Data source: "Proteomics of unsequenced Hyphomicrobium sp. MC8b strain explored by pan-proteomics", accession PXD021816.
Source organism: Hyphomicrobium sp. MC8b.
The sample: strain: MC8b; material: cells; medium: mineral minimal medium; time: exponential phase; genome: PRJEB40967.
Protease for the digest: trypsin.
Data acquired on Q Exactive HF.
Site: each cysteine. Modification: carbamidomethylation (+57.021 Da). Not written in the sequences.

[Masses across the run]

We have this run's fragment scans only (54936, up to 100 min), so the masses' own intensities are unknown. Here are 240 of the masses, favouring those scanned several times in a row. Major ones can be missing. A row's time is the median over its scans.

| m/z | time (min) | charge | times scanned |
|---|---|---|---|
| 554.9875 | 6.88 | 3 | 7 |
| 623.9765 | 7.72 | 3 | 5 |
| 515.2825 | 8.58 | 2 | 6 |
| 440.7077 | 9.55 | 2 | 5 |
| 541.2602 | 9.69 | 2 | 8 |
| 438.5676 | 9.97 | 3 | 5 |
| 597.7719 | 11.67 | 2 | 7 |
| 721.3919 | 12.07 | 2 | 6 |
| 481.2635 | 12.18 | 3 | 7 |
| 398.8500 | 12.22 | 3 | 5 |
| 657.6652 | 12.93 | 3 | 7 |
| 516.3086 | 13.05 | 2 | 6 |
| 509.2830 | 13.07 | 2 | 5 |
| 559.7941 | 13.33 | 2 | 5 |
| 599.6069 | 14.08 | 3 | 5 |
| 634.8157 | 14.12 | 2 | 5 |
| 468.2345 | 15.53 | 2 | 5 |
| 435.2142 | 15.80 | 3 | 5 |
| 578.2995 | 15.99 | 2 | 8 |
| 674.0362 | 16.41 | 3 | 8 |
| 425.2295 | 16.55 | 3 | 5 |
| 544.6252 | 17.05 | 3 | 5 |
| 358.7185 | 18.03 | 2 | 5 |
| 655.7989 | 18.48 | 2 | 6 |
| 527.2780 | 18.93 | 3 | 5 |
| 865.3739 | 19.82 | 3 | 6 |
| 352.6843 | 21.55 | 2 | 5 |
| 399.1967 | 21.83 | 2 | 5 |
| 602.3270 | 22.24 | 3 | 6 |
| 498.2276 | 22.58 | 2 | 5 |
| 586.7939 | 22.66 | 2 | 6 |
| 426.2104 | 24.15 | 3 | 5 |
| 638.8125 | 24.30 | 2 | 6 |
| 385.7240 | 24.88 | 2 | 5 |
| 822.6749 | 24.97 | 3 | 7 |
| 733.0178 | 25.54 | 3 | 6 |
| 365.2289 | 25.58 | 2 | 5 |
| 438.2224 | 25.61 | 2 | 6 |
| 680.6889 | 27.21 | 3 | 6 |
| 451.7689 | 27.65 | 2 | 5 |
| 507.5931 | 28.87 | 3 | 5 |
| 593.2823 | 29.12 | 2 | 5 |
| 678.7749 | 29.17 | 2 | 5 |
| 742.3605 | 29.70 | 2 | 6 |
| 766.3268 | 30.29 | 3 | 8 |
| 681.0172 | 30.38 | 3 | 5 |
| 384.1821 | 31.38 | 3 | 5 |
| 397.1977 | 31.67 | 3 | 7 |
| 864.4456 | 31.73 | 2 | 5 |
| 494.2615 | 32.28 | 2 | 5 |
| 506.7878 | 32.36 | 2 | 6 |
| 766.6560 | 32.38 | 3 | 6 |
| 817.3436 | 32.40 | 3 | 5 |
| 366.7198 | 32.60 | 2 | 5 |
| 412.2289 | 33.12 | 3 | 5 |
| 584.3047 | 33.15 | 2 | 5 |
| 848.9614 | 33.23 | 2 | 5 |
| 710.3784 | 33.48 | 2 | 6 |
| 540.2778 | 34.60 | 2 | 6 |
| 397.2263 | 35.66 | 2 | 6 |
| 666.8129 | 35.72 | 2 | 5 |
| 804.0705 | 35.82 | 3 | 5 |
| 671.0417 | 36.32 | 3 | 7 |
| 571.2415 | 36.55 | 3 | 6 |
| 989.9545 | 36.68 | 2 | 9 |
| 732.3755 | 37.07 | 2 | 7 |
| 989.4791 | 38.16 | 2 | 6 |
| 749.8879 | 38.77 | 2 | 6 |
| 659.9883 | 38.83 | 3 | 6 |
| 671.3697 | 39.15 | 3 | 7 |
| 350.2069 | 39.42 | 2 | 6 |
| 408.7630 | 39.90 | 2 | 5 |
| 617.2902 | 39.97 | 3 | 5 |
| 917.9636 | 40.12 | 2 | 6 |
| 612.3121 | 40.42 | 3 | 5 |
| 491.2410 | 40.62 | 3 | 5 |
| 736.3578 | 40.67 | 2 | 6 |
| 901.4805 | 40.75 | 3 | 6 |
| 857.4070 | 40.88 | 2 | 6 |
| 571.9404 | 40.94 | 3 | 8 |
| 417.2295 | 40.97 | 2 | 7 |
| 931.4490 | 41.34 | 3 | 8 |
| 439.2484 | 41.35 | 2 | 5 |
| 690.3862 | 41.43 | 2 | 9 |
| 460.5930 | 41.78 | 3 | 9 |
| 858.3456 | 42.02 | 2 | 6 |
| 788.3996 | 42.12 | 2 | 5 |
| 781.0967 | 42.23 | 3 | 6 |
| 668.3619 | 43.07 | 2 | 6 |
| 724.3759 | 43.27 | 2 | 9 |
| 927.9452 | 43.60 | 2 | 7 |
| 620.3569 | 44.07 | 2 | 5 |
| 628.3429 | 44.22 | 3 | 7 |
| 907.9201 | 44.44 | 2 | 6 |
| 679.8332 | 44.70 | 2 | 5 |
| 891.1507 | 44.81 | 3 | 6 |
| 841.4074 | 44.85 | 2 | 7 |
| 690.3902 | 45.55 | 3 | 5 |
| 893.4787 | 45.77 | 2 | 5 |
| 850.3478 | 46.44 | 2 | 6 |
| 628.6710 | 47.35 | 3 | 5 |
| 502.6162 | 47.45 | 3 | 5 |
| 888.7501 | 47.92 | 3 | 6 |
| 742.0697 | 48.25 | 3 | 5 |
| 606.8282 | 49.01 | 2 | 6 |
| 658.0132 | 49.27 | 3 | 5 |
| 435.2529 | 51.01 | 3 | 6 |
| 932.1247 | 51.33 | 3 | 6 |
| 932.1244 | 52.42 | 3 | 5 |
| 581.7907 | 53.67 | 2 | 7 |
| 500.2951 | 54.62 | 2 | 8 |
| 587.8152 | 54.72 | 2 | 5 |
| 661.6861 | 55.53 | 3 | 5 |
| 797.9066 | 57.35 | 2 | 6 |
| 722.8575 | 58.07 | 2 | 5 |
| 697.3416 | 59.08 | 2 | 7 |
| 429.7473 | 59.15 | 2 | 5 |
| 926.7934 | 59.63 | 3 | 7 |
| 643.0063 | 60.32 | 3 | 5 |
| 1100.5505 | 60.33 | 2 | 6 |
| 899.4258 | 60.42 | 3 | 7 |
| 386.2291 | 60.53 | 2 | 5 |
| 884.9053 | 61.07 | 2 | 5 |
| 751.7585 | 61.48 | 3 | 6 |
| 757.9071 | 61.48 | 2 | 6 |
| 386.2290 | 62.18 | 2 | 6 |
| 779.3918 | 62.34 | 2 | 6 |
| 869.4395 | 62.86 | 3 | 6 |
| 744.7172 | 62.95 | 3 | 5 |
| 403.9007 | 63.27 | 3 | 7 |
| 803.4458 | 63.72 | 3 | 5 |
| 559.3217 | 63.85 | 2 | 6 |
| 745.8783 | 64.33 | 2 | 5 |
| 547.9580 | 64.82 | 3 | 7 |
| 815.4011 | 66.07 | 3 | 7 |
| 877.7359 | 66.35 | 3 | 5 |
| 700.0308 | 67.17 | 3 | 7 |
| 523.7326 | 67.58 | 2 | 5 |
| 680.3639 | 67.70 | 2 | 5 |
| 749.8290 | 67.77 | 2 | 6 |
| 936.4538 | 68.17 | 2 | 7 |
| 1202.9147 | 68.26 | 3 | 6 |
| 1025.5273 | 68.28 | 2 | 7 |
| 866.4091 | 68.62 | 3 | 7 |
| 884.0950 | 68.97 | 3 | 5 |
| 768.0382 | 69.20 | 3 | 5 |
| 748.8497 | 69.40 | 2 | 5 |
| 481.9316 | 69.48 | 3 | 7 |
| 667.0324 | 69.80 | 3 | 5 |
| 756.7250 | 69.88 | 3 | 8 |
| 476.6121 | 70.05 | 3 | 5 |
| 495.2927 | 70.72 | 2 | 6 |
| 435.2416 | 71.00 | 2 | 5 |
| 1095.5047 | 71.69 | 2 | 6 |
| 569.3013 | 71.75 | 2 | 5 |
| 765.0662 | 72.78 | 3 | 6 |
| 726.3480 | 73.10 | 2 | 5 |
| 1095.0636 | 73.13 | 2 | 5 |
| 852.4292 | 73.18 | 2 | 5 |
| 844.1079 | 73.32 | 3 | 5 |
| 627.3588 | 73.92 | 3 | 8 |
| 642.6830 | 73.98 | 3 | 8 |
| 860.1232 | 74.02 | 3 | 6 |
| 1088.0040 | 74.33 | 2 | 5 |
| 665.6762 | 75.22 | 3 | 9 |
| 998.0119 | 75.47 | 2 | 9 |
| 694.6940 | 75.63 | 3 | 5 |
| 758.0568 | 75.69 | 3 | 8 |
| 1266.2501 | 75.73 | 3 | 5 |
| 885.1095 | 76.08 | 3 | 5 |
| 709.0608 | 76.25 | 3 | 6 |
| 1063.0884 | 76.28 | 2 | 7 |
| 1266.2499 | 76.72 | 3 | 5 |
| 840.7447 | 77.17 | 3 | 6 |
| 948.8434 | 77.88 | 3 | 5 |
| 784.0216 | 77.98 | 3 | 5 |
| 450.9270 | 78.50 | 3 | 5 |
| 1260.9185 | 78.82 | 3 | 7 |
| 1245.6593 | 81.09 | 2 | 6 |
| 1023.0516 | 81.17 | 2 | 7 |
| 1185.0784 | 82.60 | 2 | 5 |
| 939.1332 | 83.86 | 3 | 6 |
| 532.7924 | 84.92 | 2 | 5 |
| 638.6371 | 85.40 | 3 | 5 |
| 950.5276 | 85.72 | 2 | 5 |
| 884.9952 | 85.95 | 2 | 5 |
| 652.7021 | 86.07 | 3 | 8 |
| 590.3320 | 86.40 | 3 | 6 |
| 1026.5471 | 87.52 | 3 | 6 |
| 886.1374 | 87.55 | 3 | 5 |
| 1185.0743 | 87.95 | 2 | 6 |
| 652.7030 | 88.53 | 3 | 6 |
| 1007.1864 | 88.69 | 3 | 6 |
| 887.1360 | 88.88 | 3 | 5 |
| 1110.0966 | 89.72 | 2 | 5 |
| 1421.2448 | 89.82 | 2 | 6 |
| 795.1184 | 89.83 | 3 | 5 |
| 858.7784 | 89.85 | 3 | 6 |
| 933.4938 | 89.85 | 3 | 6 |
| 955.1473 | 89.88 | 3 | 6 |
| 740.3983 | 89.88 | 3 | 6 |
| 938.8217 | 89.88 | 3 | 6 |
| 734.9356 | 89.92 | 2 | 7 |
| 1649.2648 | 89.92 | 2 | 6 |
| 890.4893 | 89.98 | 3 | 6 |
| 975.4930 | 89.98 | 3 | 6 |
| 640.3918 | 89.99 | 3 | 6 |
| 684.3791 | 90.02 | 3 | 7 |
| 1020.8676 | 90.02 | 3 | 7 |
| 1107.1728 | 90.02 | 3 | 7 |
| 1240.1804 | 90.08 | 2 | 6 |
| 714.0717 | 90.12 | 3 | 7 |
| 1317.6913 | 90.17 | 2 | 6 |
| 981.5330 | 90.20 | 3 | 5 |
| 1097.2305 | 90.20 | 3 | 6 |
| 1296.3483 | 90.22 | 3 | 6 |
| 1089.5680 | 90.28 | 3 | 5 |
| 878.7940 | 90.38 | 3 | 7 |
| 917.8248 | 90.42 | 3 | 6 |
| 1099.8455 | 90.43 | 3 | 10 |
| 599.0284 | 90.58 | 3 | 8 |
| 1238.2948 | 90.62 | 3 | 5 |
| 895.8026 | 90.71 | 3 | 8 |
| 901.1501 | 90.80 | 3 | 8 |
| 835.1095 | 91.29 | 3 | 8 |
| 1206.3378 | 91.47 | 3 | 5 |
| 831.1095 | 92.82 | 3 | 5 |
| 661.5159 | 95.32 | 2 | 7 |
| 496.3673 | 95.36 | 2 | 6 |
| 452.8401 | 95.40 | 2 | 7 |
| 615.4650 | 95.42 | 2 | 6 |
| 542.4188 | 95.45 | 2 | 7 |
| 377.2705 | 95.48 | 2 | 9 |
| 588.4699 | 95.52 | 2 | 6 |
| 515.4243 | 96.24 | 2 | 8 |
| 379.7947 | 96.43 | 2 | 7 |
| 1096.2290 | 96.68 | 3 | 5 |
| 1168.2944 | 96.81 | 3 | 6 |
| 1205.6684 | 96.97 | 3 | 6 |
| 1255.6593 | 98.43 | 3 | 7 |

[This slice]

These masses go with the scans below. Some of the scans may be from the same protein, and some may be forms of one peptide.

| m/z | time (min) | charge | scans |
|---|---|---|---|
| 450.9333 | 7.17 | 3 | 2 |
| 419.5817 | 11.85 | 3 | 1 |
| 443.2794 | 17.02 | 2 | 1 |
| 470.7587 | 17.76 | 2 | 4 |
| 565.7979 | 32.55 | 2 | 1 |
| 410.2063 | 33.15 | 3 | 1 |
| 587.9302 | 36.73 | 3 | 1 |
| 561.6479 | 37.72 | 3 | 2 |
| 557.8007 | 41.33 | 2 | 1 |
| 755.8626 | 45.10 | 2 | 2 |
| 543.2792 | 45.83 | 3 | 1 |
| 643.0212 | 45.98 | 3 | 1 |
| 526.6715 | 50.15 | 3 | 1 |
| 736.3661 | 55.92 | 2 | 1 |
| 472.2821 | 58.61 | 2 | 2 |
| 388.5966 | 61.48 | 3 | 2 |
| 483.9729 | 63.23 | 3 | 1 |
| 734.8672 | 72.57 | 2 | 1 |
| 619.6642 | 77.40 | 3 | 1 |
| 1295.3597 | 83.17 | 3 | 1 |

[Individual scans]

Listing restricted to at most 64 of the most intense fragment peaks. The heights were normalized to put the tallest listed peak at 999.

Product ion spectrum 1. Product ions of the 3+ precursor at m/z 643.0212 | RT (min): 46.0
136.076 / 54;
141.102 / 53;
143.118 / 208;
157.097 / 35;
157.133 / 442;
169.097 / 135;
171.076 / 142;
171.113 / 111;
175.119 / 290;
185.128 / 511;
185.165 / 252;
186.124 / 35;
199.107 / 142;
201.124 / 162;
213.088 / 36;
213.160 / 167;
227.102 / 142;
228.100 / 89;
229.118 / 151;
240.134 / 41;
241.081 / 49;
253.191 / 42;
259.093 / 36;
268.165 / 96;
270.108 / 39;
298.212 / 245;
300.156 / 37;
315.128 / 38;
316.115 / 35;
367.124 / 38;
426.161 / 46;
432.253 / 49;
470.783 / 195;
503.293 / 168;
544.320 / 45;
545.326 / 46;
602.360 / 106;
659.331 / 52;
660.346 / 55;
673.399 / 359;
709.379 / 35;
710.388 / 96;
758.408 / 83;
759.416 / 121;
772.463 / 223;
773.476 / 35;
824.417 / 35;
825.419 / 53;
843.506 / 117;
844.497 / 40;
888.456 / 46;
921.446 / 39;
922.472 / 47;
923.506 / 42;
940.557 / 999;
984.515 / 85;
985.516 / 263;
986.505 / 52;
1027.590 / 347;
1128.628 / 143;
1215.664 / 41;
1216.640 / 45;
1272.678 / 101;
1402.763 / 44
Proposed peptide: ALIVEEGSTSPAIGVAEKR
Conf.: very strong, 99%
Protein: Acyl-CoA synthetase (AMP-forming)/AMP-acid ligase II (SAMN04488557_3637, A0A1I7NUF7, Hyphomicrobium facile)
What each peak is:
ion	m/z
y1	175.119
y3	432.253
y4	503.293
y5	602.360
y7	772.463
y8	843.506
y9	940.557
y9(2+)	470.783
y10	1027.590
y11	1128.628
y12	1215.664
y13	1272.678
b2	185.128
b3	298.212
a2	157.133
internal PA-28	141.102
internal IG-28	143.118
internal GV	157.097
internal PA	169.097
internal IG	171.113
internal IV-28	185.165
internal VE-28	201.124
internal IV	213.160
internal VE	229.118
internal EE-18	241.081
internal EE	259.093
internal VAE	300.156
internal EEG	316.115

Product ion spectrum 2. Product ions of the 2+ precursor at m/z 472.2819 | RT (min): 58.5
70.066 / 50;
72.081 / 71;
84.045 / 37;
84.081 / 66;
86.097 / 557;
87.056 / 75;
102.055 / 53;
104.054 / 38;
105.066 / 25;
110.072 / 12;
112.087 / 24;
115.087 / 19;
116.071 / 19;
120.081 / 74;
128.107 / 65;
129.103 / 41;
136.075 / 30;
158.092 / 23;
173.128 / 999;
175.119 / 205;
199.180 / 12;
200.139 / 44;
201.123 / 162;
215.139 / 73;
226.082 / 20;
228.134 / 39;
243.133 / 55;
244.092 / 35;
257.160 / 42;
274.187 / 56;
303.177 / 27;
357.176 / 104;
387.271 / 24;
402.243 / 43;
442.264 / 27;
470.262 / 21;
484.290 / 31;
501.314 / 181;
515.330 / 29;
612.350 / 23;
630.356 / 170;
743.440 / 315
Proposed peptide: SILENIVR
Conf.: very strong, 99%
Protein: DUF533 domain-containing protein (HYPDE_38133, N0B8D8, Hyphomicrobium denitrificans)
What each peak is:
ion	m/z
y1	175.119
y2	274.187
y3	387.271
y4	501.314
y5	630.356
y6	743.440
b2	201.123
y1-17	158.092
y2-17	257.160
y4-17	484.290
y5-18	612.350
a2	173.128
internal NI-28	200.139
internal LE-28	215.139
internal EN-18	226.082
internal NI	228.134
internal LE	243.133
internal EN	244.092
internal LEN	357.176
internal ILEN	470.262
imm. V	72.081
imm. E-18	84.045
imm. L/I	86.097
imm. N	87.056
imm. E	102.055
imm. R-17	112.087

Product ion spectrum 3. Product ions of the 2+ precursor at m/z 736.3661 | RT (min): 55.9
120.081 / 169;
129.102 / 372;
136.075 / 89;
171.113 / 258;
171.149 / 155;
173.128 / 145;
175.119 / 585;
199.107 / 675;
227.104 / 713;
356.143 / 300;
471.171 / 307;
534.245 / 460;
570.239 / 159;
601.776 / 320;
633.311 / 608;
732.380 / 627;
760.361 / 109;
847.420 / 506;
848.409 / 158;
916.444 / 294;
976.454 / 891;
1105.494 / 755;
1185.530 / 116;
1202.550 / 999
Proposed peptide: LGVPEEDVVNMNR
Conf.: very strong, 99%
Protein: RNA polymerase sigma factor RpoH (rpoH, A0A1I7NH13, Hyphomicrobium facile)
What each peak is:
ion	m/z
y1	175.119
y4	534.245
y5	633.311
y6	732.380
y8	976.454
y9	1105.494
y10	1202.550
y10(2+)	601.776
b2	171.113
y10-17	1185.530
internal PE-28	199.107
internal PE	227.104
internal PEE	356.143
internal PEED	471.171
internal PEEDV	570.239

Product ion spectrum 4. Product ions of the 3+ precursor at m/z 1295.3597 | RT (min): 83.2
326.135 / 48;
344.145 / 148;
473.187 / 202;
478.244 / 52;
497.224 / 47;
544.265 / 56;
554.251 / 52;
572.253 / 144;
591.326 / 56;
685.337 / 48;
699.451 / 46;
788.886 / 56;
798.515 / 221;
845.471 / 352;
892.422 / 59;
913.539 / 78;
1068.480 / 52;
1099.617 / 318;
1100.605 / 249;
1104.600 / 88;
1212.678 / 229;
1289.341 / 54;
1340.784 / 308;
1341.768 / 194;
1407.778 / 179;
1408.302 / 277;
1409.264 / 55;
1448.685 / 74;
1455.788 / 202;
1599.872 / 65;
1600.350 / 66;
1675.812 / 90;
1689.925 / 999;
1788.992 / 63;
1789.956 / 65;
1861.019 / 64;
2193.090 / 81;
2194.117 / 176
Proposed peptide: EVDEVLMDHPAVLQVVTFAVPHDKLGEDVAAAVVLR isolated at M+2
Conf.: strong, 90%
Protein: Acyl-CoA synthetase (AMP-forming)/AMP-acid ligase II (SAMN04488557_3637, A0A1I7NUF7, Hyphomicrobium facile)
What each peak is:
ion	m/z
y7	699.451
y8	798.515
y9	913.539
y11	1099.617
y12	1212.678
y13	1340.784
y14	1455.788
y16	1689.925
y16(2+)	845.471
y17	1788.992
y27(2+)	1407.778
b3	344.145
b4	473.187
b5	572.253
b6	685.337
b9	1068.480
b13	1448.685
b14(2+)	788.886
b15	1675.812
b20	2193.090
b3-18	326.135
b5-18	554.251
internal PHDKL	591.326

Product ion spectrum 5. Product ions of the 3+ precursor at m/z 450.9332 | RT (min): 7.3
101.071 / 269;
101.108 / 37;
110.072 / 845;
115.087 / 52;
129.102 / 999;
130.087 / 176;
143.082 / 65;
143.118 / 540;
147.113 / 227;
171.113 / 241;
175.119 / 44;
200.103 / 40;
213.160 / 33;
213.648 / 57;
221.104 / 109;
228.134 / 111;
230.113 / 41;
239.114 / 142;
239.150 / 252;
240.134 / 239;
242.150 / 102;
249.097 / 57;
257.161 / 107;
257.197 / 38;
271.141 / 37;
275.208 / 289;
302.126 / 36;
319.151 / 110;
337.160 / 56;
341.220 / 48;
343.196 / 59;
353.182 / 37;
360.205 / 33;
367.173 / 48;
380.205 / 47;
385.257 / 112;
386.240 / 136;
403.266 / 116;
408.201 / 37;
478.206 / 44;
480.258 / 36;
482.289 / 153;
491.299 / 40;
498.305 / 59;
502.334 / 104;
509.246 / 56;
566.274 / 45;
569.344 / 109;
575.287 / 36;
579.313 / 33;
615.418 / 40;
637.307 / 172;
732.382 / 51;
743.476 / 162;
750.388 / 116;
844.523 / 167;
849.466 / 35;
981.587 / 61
Proposed peptide: VAAQHTGAIVQKK
Conf.: very strong, 99%
Protein: Thioredoxin (SAMN04488557_0397, A0A1I7MV31, Hyphomicrobium facile)
What each peak is:
ion	m/z
y1	147.113
y2	275.208
y3	403.266
y4	502.334
y5	615.418
y7	743.476
y8	844.523
y9	981.587
y9(2+)	491.299
b2	171.113
b3	242.150
y1-18	129.102
y1-17	130.087
y2-18	257.197
y3-18	385.257
y3-17	386.240
y9-18(2+)	482.289
b4-17	353.182
a2	143.118
internal AA-28	115.087
internal AA	143.082
internal AQ	200.103
internal IV	213.160
internal HT-18	221.104
internal VQ	228.134
internal TGA	230.113
internal HT	239.114
internal QK	257.161
internal AAQ	271.141
internal AQH	337.160
internal IVQ	341.220
internal TGAI	343.196
internal QHT	367.173
internal AAQH	408.201
imm. Q	101.071
imm. K	101.108
imm. H	110.072

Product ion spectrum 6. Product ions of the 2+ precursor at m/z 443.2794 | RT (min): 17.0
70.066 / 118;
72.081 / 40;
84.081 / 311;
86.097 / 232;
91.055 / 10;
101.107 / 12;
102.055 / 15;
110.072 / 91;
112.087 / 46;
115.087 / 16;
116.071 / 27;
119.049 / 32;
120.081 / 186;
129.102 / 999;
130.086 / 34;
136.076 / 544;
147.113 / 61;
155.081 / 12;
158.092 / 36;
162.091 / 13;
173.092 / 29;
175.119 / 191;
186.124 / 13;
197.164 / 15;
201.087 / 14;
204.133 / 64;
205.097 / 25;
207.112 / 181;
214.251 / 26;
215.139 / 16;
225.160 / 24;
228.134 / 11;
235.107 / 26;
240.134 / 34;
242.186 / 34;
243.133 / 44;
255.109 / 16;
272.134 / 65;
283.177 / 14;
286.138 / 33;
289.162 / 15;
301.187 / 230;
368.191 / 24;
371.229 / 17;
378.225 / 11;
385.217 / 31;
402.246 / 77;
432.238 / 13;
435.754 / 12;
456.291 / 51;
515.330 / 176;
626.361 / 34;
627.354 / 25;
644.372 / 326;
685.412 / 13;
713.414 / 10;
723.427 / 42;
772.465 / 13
Proposed peptide: LKEIINR
Conf.: very strong, 99%
Protein: Acyl-CoA synthetase (AMP-forming)/AMP-acid ligase II (SAMN04488557_3637, A0A1I7NUF7, Hyphomicrobium facile)
What each peak is:
ion	m/z
y1	175.119
y2	289.162
y3	402.246
y4	515.330
y5	644.372
y6	772.465
b2	242.186
b3	371.229
y1-17	158.092
y2-17	272.134
y3-17	385.217
y5-18	626.361
y6-17(2+)	378.225
b2-17	225.160
imm. K-17	84.081
imm. L/I	86.097
imm. K	101.107
imm. E	102.055
imm. R-17	112.087

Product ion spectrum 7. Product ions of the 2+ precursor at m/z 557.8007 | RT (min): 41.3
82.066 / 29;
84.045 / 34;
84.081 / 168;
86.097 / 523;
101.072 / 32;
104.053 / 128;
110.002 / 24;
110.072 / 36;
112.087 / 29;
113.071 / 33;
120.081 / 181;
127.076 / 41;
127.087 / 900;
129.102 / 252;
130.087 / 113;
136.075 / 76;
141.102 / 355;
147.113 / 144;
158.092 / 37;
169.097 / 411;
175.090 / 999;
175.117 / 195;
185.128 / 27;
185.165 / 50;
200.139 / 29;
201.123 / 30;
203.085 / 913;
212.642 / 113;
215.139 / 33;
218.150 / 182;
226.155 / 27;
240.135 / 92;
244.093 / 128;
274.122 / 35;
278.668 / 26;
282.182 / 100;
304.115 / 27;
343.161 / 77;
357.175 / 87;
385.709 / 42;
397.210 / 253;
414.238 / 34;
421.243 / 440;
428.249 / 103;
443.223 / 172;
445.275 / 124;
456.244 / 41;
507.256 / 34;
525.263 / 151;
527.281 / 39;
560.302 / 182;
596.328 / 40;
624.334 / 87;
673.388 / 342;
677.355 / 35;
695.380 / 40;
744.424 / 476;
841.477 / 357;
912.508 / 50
Proposed peptide: AMAPALDQVAK
Conf.: very strong, 99%
Protein: Thioredoxin (SAMN04488557_0397, A0A1I7MV31, Hyphomicrobium facile)
What each peak is:
ion	m/z
y1	147.113
y2	218.150
y4	445.275
y5	560.302
y6	673.388
y7	744.424
y8	841.477
y8(2+)	421.243
y9	912.508
b2	203.085
b3	274.122
y1-18	129.102
y1-17	130.087
y2-18	200.139
y2-17	201.123
y4-17	428.249
a2	175.090
internal AP-28	141.102
internal AP	169.097
internal AL	185.128
internal APA	240.135
internal DQ	244.093
internal PAL	282.182
internal DQV	343.161
internal LDQ	357.175
internal PALD	397.210
internal LDQV	456.244
internal PALDQ	525.263
internal PALDQV	624.334
imm. Q-17	84.045
imm. K-17	84.081
imm. L/I	86.097
imm. Q	101.072
imm. M	104.053

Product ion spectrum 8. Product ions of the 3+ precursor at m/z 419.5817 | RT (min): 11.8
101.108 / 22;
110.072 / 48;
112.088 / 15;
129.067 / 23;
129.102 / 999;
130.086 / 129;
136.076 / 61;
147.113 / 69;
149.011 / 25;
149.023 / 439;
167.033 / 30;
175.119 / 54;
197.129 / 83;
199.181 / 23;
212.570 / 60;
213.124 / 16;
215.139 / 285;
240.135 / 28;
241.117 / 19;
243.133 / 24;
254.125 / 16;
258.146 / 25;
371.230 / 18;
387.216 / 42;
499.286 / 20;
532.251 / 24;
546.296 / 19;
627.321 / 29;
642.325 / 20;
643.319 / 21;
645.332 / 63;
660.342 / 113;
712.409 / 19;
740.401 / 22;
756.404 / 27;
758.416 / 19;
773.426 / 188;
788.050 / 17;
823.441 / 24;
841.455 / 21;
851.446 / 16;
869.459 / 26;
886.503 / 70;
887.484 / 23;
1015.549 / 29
Against scan 6, this peptide measures about 371.18 Da heavier. Shared peaks include that scan's b3. Shifted by that mass: scan 6's y1 to 546.296 (y5 here), y2 to 660.342 (y6 here), y3 to 773.426 (y7 here), y4 to 886.503 (y8 here), y5 to 1015.549 (y9 here).
Proposed peptide: LKEIINRGGEK
Conf.: very strong, 98%
Protein: Acyl-CoA synthetase (AMP-forming)/AMP-acid ligase II (SAMN04488557_3637, A0A1I7NUF7, Hyphomicrobium facile)
What each peak is:
ion	m/z
y1	147.113
y5	546.296
y6	660.342
y7	773.426
y7(2+)	387.216
y8	886.503
y9	1015.549
b3	371.230
y1-18	129.102
y1-17	130.086
y2-18	258.146
y6-18	642.325
y6-17	643.319
y7-17	756.404
imm. K	101.108
imm. R-17	112.088

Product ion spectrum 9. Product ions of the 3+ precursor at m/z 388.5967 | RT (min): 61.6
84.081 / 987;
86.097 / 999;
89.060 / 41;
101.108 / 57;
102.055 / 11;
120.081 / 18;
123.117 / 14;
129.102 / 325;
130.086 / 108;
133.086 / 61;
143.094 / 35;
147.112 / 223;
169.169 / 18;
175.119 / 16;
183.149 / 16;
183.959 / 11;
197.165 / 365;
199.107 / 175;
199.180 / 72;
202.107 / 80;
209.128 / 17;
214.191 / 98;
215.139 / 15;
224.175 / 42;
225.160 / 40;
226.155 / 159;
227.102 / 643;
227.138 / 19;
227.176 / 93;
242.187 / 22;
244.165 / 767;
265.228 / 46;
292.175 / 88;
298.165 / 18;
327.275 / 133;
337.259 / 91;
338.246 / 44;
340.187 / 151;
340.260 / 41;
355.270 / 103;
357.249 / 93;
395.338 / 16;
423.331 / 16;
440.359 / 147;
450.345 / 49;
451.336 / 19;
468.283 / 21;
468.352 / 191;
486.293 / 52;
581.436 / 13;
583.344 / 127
Proposed peptide: KILLLPEIPK
Conf.: very strong, 99%
Protein: Acyl-CoA synthetase (AMP-forming)/AMP-acid ligase II (SAMN04488557_3637, A0A1I7NUF7, Hyphomicrobium facile)
What each peak is:
ion	m/z
y1	147.112
y2	244.165
y3	357.249
y4	486.293
y5	583.344
y5(2+)	292.175
b2	242.187
b3	355.270
b4	468.352
b5	581.436
y1-18	129.102
y1-17	130.086
y2-18	226.155
y2-17	227.138
y4-18	468.283
b2-18	224.175
b2-17	225.160
b3-18	337.259
b3-17	338.246
b4-18	450.345
a1	101.108
a2	214.191
a3	327.275
a4	440.359
internal PE-28	199.107
internal IL-28	199.180
internal PE	227.102
internal IL	227.176
internal LPE	340.187
internal ILL	340.260
imm. K-17	84.081
imm. L/I	86.097
imm. E	102.055

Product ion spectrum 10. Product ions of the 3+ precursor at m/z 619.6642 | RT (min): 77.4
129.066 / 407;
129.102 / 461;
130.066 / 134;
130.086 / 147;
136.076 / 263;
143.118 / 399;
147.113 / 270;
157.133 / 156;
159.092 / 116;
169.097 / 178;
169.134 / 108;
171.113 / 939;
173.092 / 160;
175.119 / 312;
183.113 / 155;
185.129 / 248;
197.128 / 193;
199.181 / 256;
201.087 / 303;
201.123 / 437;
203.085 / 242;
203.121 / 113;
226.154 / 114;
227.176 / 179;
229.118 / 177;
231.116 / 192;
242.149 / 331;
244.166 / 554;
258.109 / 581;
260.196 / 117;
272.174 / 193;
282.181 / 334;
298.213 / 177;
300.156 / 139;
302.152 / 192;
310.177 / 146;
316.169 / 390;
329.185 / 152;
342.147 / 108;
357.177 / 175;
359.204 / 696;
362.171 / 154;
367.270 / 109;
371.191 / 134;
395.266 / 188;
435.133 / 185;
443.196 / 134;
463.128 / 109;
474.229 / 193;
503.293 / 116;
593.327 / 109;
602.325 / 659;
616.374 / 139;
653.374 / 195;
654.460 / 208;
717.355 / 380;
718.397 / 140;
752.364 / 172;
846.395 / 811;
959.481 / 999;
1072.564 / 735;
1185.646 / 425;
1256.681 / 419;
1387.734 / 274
Proposed peptide: LGAEVMALLIEDKDSPR
Conf.: very strong, 99%
Protein: AhpC/TSA family protein (SAMN04488557_0414, A0A1I7MV62, Hyphomicrobium facile)
What each peak is:
ion	m/z
y1	175.119
y2	272.174
y3	359.204
y4	474.229
y5	602.325
y6	717.355
y7	846.395
y8	959.481
y9	1072.564
y10	1185.646
y10(2+)	593.327
y11	1256.681
y12	1387.734
b2	171.113
b3	242.149
b4	371.191
a2	143.118
internal GA	129.066
internal AL-28	157.133
internal AE-28	173.092
internal AL	185.129
internal LL-28	199.181
internal AE	201.087
internal EV-28	201.123
internal MA	203.085
internal VM-28	203.121
internal LL	227.176
internal EV	229.118
internal VM	231.116
internal GAE	258.109
internal ALL	298.213
internal AEV	300.156
internal VMA	302.152
internal MAL	316.169
internal GAEV	357.177

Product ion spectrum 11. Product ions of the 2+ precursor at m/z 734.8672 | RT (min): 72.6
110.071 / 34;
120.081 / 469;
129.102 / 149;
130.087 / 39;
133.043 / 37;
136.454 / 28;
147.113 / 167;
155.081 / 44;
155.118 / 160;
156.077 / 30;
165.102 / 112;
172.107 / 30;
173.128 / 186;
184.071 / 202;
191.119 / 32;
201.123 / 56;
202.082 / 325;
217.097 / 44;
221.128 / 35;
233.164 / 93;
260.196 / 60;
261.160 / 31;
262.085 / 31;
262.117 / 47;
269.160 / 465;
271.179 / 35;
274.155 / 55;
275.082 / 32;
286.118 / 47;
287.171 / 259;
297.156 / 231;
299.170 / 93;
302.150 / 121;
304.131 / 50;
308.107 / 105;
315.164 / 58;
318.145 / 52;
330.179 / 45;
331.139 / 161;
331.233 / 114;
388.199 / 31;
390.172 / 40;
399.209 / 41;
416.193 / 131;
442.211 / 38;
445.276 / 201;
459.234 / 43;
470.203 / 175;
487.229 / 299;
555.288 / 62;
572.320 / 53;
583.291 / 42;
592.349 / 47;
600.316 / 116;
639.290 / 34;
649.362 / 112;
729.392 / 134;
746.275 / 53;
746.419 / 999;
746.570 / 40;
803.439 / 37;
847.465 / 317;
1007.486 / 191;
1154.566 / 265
Proposed peptide: GGSIFCTPGFNALK
Conf.: very strong, 99%
Protein: Acyl-CoA synthetase (AMP-forming)/AMP-acid ligase II (SAMN04488557_3637, A0A1I7NUF7, Hyphomicrobium facile)
What each peak is:
ion	m/z
y1	147.113
y2	260.196
y3	331.233
y4	445.276
y5	592.349
y6	649.362
y7	746.419
y8	847.465
y9	1007.486
y10	1154.566
b3	202.082
b4	315.164
y1-18	129.102
y1-17	130.087
y7-17	729.392
b3-18	184.071
b4-18	297.156
a4	287.171
internal PG	155.081
internal SI-28	173.128
internal SI	201.123
internal IF-28	233.164
internal IF	261.160
internal CT	262.085
internal FN	262.117
internal NAL	299.170
internal PGF	302.150
internal FC	308.107
internal PGFN	416.193
internal PGFNA	487.229
internal PGFNAL	600.316
imm. F	120.081
imm. C(cam)	133.043

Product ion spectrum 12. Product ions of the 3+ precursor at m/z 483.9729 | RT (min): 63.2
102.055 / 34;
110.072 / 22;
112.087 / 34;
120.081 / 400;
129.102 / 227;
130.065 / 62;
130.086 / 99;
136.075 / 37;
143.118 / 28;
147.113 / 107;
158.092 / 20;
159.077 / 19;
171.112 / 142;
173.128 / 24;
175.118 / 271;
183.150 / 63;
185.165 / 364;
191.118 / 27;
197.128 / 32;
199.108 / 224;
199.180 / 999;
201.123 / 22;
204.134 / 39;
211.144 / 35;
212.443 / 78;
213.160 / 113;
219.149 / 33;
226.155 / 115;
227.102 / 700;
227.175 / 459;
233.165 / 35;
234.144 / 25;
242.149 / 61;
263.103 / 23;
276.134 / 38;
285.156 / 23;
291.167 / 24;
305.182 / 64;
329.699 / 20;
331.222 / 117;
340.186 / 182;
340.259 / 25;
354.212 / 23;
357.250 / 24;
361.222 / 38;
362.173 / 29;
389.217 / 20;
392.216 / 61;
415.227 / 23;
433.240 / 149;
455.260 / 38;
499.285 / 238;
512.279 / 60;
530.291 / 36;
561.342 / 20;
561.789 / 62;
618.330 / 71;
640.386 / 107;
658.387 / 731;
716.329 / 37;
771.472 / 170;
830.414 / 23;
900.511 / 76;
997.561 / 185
Proposed peptide: ILLLPEIPKGATGK
Conf.: very strong, 99%
Protein: Acyl-CoA synthetase (AMP-forming)/AMP-acid ligase II (SAMN04488557_3637, A0A1I7NUF7, Hyphomicrobium facile)
What each peak is:
ion	m/z
y1	147.113
y2	204.134
y3	305.182
y5	433.240
y6	561.342
y7	658.387
y7(2+)	329.699
y8	771.472
y9	900.511
y10	997.561
y10(2+)	499.285
b2	227.175
b3	340.259
y1-18	129.102
y1-17	130.086
y5-18	415.227
y7-18	640.386
a2	199.180
internal TG	159.077
internal LP-28	183.150
internal PE-28	199.108
internal LP	211.144
internal PK	226.155
internal PE	227.102
internal LPE	340.186
internal PKGA	354.212
internal PKGAT	455.260
internal PKGATG	512.279
imm. E	102.055

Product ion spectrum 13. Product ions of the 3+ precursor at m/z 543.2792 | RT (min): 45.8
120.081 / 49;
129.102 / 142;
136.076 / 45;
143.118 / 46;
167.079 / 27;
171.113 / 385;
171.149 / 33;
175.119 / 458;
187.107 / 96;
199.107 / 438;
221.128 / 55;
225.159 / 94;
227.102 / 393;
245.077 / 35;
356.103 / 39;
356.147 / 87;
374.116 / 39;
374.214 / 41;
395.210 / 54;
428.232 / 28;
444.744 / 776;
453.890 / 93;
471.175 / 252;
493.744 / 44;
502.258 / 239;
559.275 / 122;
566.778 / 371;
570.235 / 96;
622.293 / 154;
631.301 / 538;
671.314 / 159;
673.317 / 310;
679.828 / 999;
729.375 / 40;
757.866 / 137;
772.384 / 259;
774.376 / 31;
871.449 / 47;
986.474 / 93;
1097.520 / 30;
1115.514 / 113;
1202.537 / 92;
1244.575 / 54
Compared with scan 3, this peptide measures about 156.10 Da heavier. Shared peaks include that scan's b2 and y1. Shifted by that mass, divided by the ion's charge: that scan's y10(2+) to 679.828 (y11(2+) here).
Proposed peptide: LGVPEEDVVNMNRR
Conf.: very strong, 99%
Protein: RNA polymerase sigma factor RpoH (rpoH, A0A1I7NH13, Hyphomicrobium facile)
What each peak is:
ion	m/z
y1	175.119
y6(2+)	395.210
y7(2+)	444.744
y8(2+)	502.258
y9(2+)	566.778
y10(2+)	631.301
y11(2+)	679.828
y13(2+)	757.866
b2	171.113
y3-17	428.232
y4-17	559.275
y5-17	673.317
y6-17	772.384
y7-17	871.449
y8-17	986.474
y8-17(2+)	493.744
y10-17	1244.575
y10-18(2+)	622.293
y11-17(2+)	671.314
a2	143.118
internal PE-28	199.107
internal PE	227.102
internal ED	245.077
internal PEE	356.147
internal EED	374.116
internal PEED	471.175
internal PEEDV	570.235

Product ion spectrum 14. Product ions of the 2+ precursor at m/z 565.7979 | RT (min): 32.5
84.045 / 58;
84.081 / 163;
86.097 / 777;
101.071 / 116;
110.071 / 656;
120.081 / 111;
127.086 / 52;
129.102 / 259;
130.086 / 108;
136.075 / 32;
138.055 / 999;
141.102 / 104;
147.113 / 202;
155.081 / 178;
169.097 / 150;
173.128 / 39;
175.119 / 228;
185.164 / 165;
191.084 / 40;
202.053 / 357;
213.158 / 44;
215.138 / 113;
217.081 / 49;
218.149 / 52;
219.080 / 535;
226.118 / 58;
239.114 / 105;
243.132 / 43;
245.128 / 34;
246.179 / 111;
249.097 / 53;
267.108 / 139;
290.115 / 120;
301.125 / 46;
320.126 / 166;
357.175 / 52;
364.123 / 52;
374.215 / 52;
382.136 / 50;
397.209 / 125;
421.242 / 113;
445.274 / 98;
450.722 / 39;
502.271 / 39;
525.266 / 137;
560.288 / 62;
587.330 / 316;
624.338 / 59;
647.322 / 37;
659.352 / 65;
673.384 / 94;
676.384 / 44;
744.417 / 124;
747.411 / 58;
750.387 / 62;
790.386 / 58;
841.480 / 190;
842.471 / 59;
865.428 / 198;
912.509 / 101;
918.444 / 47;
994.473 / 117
Against scan 7, the neutral mass is about 15.99 Da heavier. Recurring here: that scan's y1, y2, y4, y6, y7, y8, y8(2+) and y9. Moved by the same mass: that scan's b2 to 219.080, b3 to 290.115.
Proposed peptide: AM[Oxidation]APALDQVAK
Conf.: very strong, 99%
Protein: Thioredoxin (SAMN04488557_0397, A0A1I7MV31, Hyphomicrobium facile)
What each peak is:
ion	m/z
y1	147.113
y2	218.149
y4	445.274
y6	673.384
y7	744.417
y8	841.480
y8(2+)	421.242
y9	912.509
b2	219.080
b3	290.115
y1-18	129.102
y1-17	130.086
b2-64	155.081
b3-64	226.118
a2	191.084
internal LDQ	357.175
internal PALD	397.209
internal PALDQ	525.266
imm. Q-17	84.045
imm. K-17	84.081
imm. L/I	86.097
imm. Q	101.071

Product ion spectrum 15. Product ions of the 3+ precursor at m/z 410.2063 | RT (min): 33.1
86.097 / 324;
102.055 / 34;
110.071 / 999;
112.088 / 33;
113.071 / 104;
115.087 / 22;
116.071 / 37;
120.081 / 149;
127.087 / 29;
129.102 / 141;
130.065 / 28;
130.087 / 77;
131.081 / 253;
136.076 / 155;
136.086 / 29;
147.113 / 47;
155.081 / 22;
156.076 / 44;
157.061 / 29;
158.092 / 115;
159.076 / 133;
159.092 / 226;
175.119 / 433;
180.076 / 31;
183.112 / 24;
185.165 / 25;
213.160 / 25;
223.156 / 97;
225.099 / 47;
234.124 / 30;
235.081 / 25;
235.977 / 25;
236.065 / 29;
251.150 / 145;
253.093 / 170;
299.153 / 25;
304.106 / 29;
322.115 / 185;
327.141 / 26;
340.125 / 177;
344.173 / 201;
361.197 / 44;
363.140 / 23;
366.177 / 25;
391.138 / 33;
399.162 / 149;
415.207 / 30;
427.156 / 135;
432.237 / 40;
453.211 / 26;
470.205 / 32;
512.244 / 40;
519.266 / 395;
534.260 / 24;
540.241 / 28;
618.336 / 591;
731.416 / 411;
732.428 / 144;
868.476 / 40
Proposed peptide: ASSDHLVSAWR
Conf.: very strong, 99%
Protein: dTDP-glucose 4,6-dehydratase (SAMN04488557_0504, A0A1I7MVU5, Hyphomicrobium facile)
What each peak is:
ion	m/z
y1	175.119
y2	361.197
y3	432.237
y4	519.266
y5	618.336
y6	731.416
y7	868.476
b2	159.076
y1-17	158.092
y2-17	344.173
y3-17	415.207
a2	131.081
internal LV-28	185.165
internal LV	213.160
internal HL-28	223.156
internal DH-28	225.099
internal HL	251.150
internal DH	253.093
internal SDH-18	322.115
internal SDH	340.125
internal DHL	366.177
internal SSDH	427.156
internal SDHL	453.211
imm. L/I	86.097
imm. H	110.071
imm. R-17	112.088
imm. W	159.092

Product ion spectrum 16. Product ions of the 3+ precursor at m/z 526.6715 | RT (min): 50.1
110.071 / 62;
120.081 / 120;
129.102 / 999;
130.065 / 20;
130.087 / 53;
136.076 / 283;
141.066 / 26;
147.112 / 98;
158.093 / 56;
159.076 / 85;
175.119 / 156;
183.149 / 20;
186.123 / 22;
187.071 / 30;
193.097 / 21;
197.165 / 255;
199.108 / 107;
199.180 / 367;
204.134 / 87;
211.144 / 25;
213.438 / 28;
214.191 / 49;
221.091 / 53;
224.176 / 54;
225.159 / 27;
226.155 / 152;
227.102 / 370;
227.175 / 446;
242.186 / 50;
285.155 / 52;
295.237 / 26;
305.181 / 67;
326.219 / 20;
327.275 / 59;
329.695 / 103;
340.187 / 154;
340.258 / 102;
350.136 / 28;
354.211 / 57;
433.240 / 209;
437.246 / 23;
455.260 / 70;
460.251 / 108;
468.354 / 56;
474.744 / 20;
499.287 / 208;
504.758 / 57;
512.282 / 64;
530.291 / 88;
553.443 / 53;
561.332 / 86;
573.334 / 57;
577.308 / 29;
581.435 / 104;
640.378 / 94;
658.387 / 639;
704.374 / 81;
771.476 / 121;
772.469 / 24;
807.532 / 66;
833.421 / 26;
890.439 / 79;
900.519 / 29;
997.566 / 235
Relative to scan 12, the neutral mass is about 128.10 Da heavier. Recurring here: scan 12's y5, y6, y7, y7(2+), y8, y9, y10 and y10(2+). Shifted by that mass: scan 12's b3 to 468.354 (b4 here).
Proposed peptide: KILLLPEIPKGATGK
Conf.: very strong, 99%
Protein: Acyl-CoA synthetase (AMP-forming)/AMP-acid ligase II (SAMN04488557_3637, A0A1I7NUF7, Hyphomicrobium facile)
What each peak is:
ion	m/z
y1	147.112
y2	204.134
y3	305.181
y5	433.240
y6	561.332
y7	658.387
y7(2+)	329.695
y8	771.476
y9	900.519
y10	997.566
y10(2+)	499.287
b2	242.186
b4	468.354
b5	581.435
b7	807.532
y1-18	129.102
y1-17	130.087
y2-18	186.123
y7-18	640.378
b2-18	224.176
b2-17	225.159
a2	214.191
a3	327.275
a5	553.443
internal LPE	340.187
internal ILL	340.258
internal PKGA	354.211
internal PKGAT	455.260
internal PKGATG	512.282
Probable second peptide in the scan: YGEMIGLDR [z=2] - y1 175.119, b2 221.091, b3 350.136, y4 460.251, y5 573.334, y6 704.374, y7 833.421, y8 890.439

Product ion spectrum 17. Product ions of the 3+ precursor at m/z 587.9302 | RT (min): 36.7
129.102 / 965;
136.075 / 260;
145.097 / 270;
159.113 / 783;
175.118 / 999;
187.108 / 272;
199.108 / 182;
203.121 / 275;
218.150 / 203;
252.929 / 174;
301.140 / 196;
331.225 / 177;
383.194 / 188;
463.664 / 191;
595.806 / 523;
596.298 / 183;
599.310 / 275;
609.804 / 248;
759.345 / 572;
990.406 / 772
Proposed peptide: unidentified

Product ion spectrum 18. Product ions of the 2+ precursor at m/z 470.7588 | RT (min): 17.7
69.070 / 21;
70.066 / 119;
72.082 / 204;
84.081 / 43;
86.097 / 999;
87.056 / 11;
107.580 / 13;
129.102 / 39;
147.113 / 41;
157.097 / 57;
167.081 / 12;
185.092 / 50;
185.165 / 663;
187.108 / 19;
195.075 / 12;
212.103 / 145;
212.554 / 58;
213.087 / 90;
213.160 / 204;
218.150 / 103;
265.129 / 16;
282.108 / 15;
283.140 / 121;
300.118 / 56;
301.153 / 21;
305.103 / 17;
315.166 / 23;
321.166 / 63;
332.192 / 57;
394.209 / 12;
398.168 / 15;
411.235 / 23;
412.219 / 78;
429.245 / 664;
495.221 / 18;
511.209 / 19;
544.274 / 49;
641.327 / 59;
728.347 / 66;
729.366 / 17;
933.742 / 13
Proposed peptide: IVDPSPNAK
Conf.: very strong, 99%
What each peak is:
ion	m/z
y1	147.113
y2	218.150
y3	332.192
y4	429.245
b2	213.160
y1-18	129.102
y3-17	315.166
y4-18	411.235
y4-17	412.219
a2	185.165
internal PS-28	157.097
internal PS-18	167.081
internal PS	185.092
internal PN	212.103
internal DP	213.087
internal DPS-18	282.108
internal PNA	283.140
internal DPS	300.118
imm. P	70.066
imm. V	72.082
imm. K-17	84.081
imm. L/I	86.097
imm. N	87.056

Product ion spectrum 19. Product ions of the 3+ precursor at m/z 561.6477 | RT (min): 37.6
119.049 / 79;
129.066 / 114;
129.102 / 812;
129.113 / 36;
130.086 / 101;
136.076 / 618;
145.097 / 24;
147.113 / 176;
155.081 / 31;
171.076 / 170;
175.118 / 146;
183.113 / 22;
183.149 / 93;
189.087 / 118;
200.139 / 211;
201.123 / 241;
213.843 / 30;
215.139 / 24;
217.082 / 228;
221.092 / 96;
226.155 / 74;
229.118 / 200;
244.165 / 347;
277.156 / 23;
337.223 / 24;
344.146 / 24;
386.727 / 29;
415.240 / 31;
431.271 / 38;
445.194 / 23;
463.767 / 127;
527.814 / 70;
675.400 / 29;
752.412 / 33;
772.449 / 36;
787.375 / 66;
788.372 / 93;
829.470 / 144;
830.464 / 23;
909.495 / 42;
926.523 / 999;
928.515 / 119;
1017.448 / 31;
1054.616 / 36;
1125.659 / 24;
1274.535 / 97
Proposed peptide: TDIDIAKPGPIMAGKR
Conf.: very strong, 99%
What each peak is:
ion	m/z
y1	175.118
y4	431.271
y6	675.400
y7	772.449
y7(2+)	386.727
y8	829.470
y8(2+)	415.240
y9	926.523
y9(2+)	463.767
y10	1054.616
y10(2+)	527.814
y11	1125.659
b2	217.082
b4	445.194
y9-17	909.495
a2	189.087
internal DID	344.146
imm. R	129.113

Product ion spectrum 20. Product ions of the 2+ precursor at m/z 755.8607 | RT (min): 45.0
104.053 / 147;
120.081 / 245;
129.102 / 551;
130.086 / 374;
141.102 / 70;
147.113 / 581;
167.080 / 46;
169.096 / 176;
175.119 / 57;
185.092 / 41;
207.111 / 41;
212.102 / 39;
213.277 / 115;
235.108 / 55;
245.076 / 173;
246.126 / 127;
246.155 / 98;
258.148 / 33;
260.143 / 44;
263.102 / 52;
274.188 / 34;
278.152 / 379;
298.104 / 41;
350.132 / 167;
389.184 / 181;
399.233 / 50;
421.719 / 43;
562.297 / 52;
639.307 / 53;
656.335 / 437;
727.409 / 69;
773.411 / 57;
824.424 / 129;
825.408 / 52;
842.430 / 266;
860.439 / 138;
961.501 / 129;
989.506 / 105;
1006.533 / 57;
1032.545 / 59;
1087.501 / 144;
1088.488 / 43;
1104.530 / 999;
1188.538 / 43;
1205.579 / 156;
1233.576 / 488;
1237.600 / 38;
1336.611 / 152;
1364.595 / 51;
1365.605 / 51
Proposed peptide: no confident match

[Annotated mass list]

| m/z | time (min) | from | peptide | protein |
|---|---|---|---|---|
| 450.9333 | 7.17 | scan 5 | VAAQHTGAIVQKK | Thioredoxin (A0A1I7MV31) |
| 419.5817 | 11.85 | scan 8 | LKEIINRGGEK | Acyl-CoA synthetase (AMP-forming)/AMP-acid ligase II (A0A1I7NUF7) |
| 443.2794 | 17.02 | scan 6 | LKEIINR | Acyl-CoA synthetase (AMP-forming)/AMP-acid ligase II (A0A1I7NUF7) |
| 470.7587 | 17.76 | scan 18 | IVDPSPNAK | - |
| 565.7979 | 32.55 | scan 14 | AM[Oxidation]APALDQVAK | Thioredoxin (A0A1I7MV31) |
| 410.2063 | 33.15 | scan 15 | ASSDHLVSAWR | dTDP-glucose 4,6-dehydratase (A0A1I7MVU5) |
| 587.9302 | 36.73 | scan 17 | unlabelled | - |
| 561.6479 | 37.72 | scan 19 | TDIDIAKPGPIMAGKR | - |
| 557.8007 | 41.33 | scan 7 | AMAPALDQVAK | Thioredoxin (A0A1I7MV31) |
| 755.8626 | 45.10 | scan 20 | unlabelled | - |
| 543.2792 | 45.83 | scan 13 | LGVPEEDVVNMNRR | rpoH |
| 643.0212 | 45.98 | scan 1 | ALIVEEGSTSPAIGVAEKR | Acyl-CoA synthetase (AMP-forming)/AMP-acid ligase II (A0A1I7NUF7) |
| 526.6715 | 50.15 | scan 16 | KILLLPEIPKGATGK | Acyl-CoA synthetase (AMP-forming)/AMP-acid ligase II (A0A1I7NUF7) |
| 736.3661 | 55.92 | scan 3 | LGVPEEDVVNMNR | rpoH |
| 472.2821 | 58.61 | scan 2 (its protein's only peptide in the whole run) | SILENIVR | DUF533 domain-containing protein (N0B8D8) (rests on one peptide) |
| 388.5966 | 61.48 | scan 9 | KILLLPEIPK | Acyl-CoA synthetase (AMP-forming)/AMP-acid ligase II (A0A1I7NUF7) |
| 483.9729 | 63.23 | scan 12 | ILLLPEIPKGATGK | Acyl-CoA synthetase (AMP-forming)/AMP-acid ligase II (A0A1I7NUF7) |
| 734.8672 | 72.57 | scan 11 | GGSIFCTPGFNALK | Acyl-CoA synthetase (AMP-forming)/AMP-acid ligase II (A0A1I7NUF7) |
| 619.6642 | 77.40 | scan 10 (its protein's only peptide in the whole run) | LGAEVMALLIEDKDSPR | AhpC/TSA family protein (A0A1I7MV62) (rests on one peptide) |
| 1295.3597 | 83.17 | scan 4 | EVDEVLMDHPAVLQVVTFAVPHDKLGEDVAAAVVLR isolated at M+2 | Acyl-CoA synthetase (AMP-forming)/AMP-acid ligase II (A0A1I7NUF7) |

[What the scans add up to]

- Scans 1, 4, 6, 8, 9, 11, 12 and 16: 8 peptides of Acyl-CoA synthetase (AMP-forming)/AMP-acid ligase II (SAMN04488557_3637, A0A1I7NUF7, Hyphomicrobium facile). These scans cover residues 102-120, 226-239, 404-414, 419-454 and 480-494 of its 507 residues.
- Scans 3 and 13: 2 peptides of RNA polymerase sigma factor RpoH (rpoH, A0A1I7NH13, Hyphomicrobium facile). These scans cover residues 166-179 of its 301 residues.
- Scans 5, 7 and 14: 2 peptides of Thioredoxin (SAMN04488557_0397, A0A1I7MV31, Hyphomicrobium facile). These scans cover residues 35-45 and 84-96 of its 110 residues.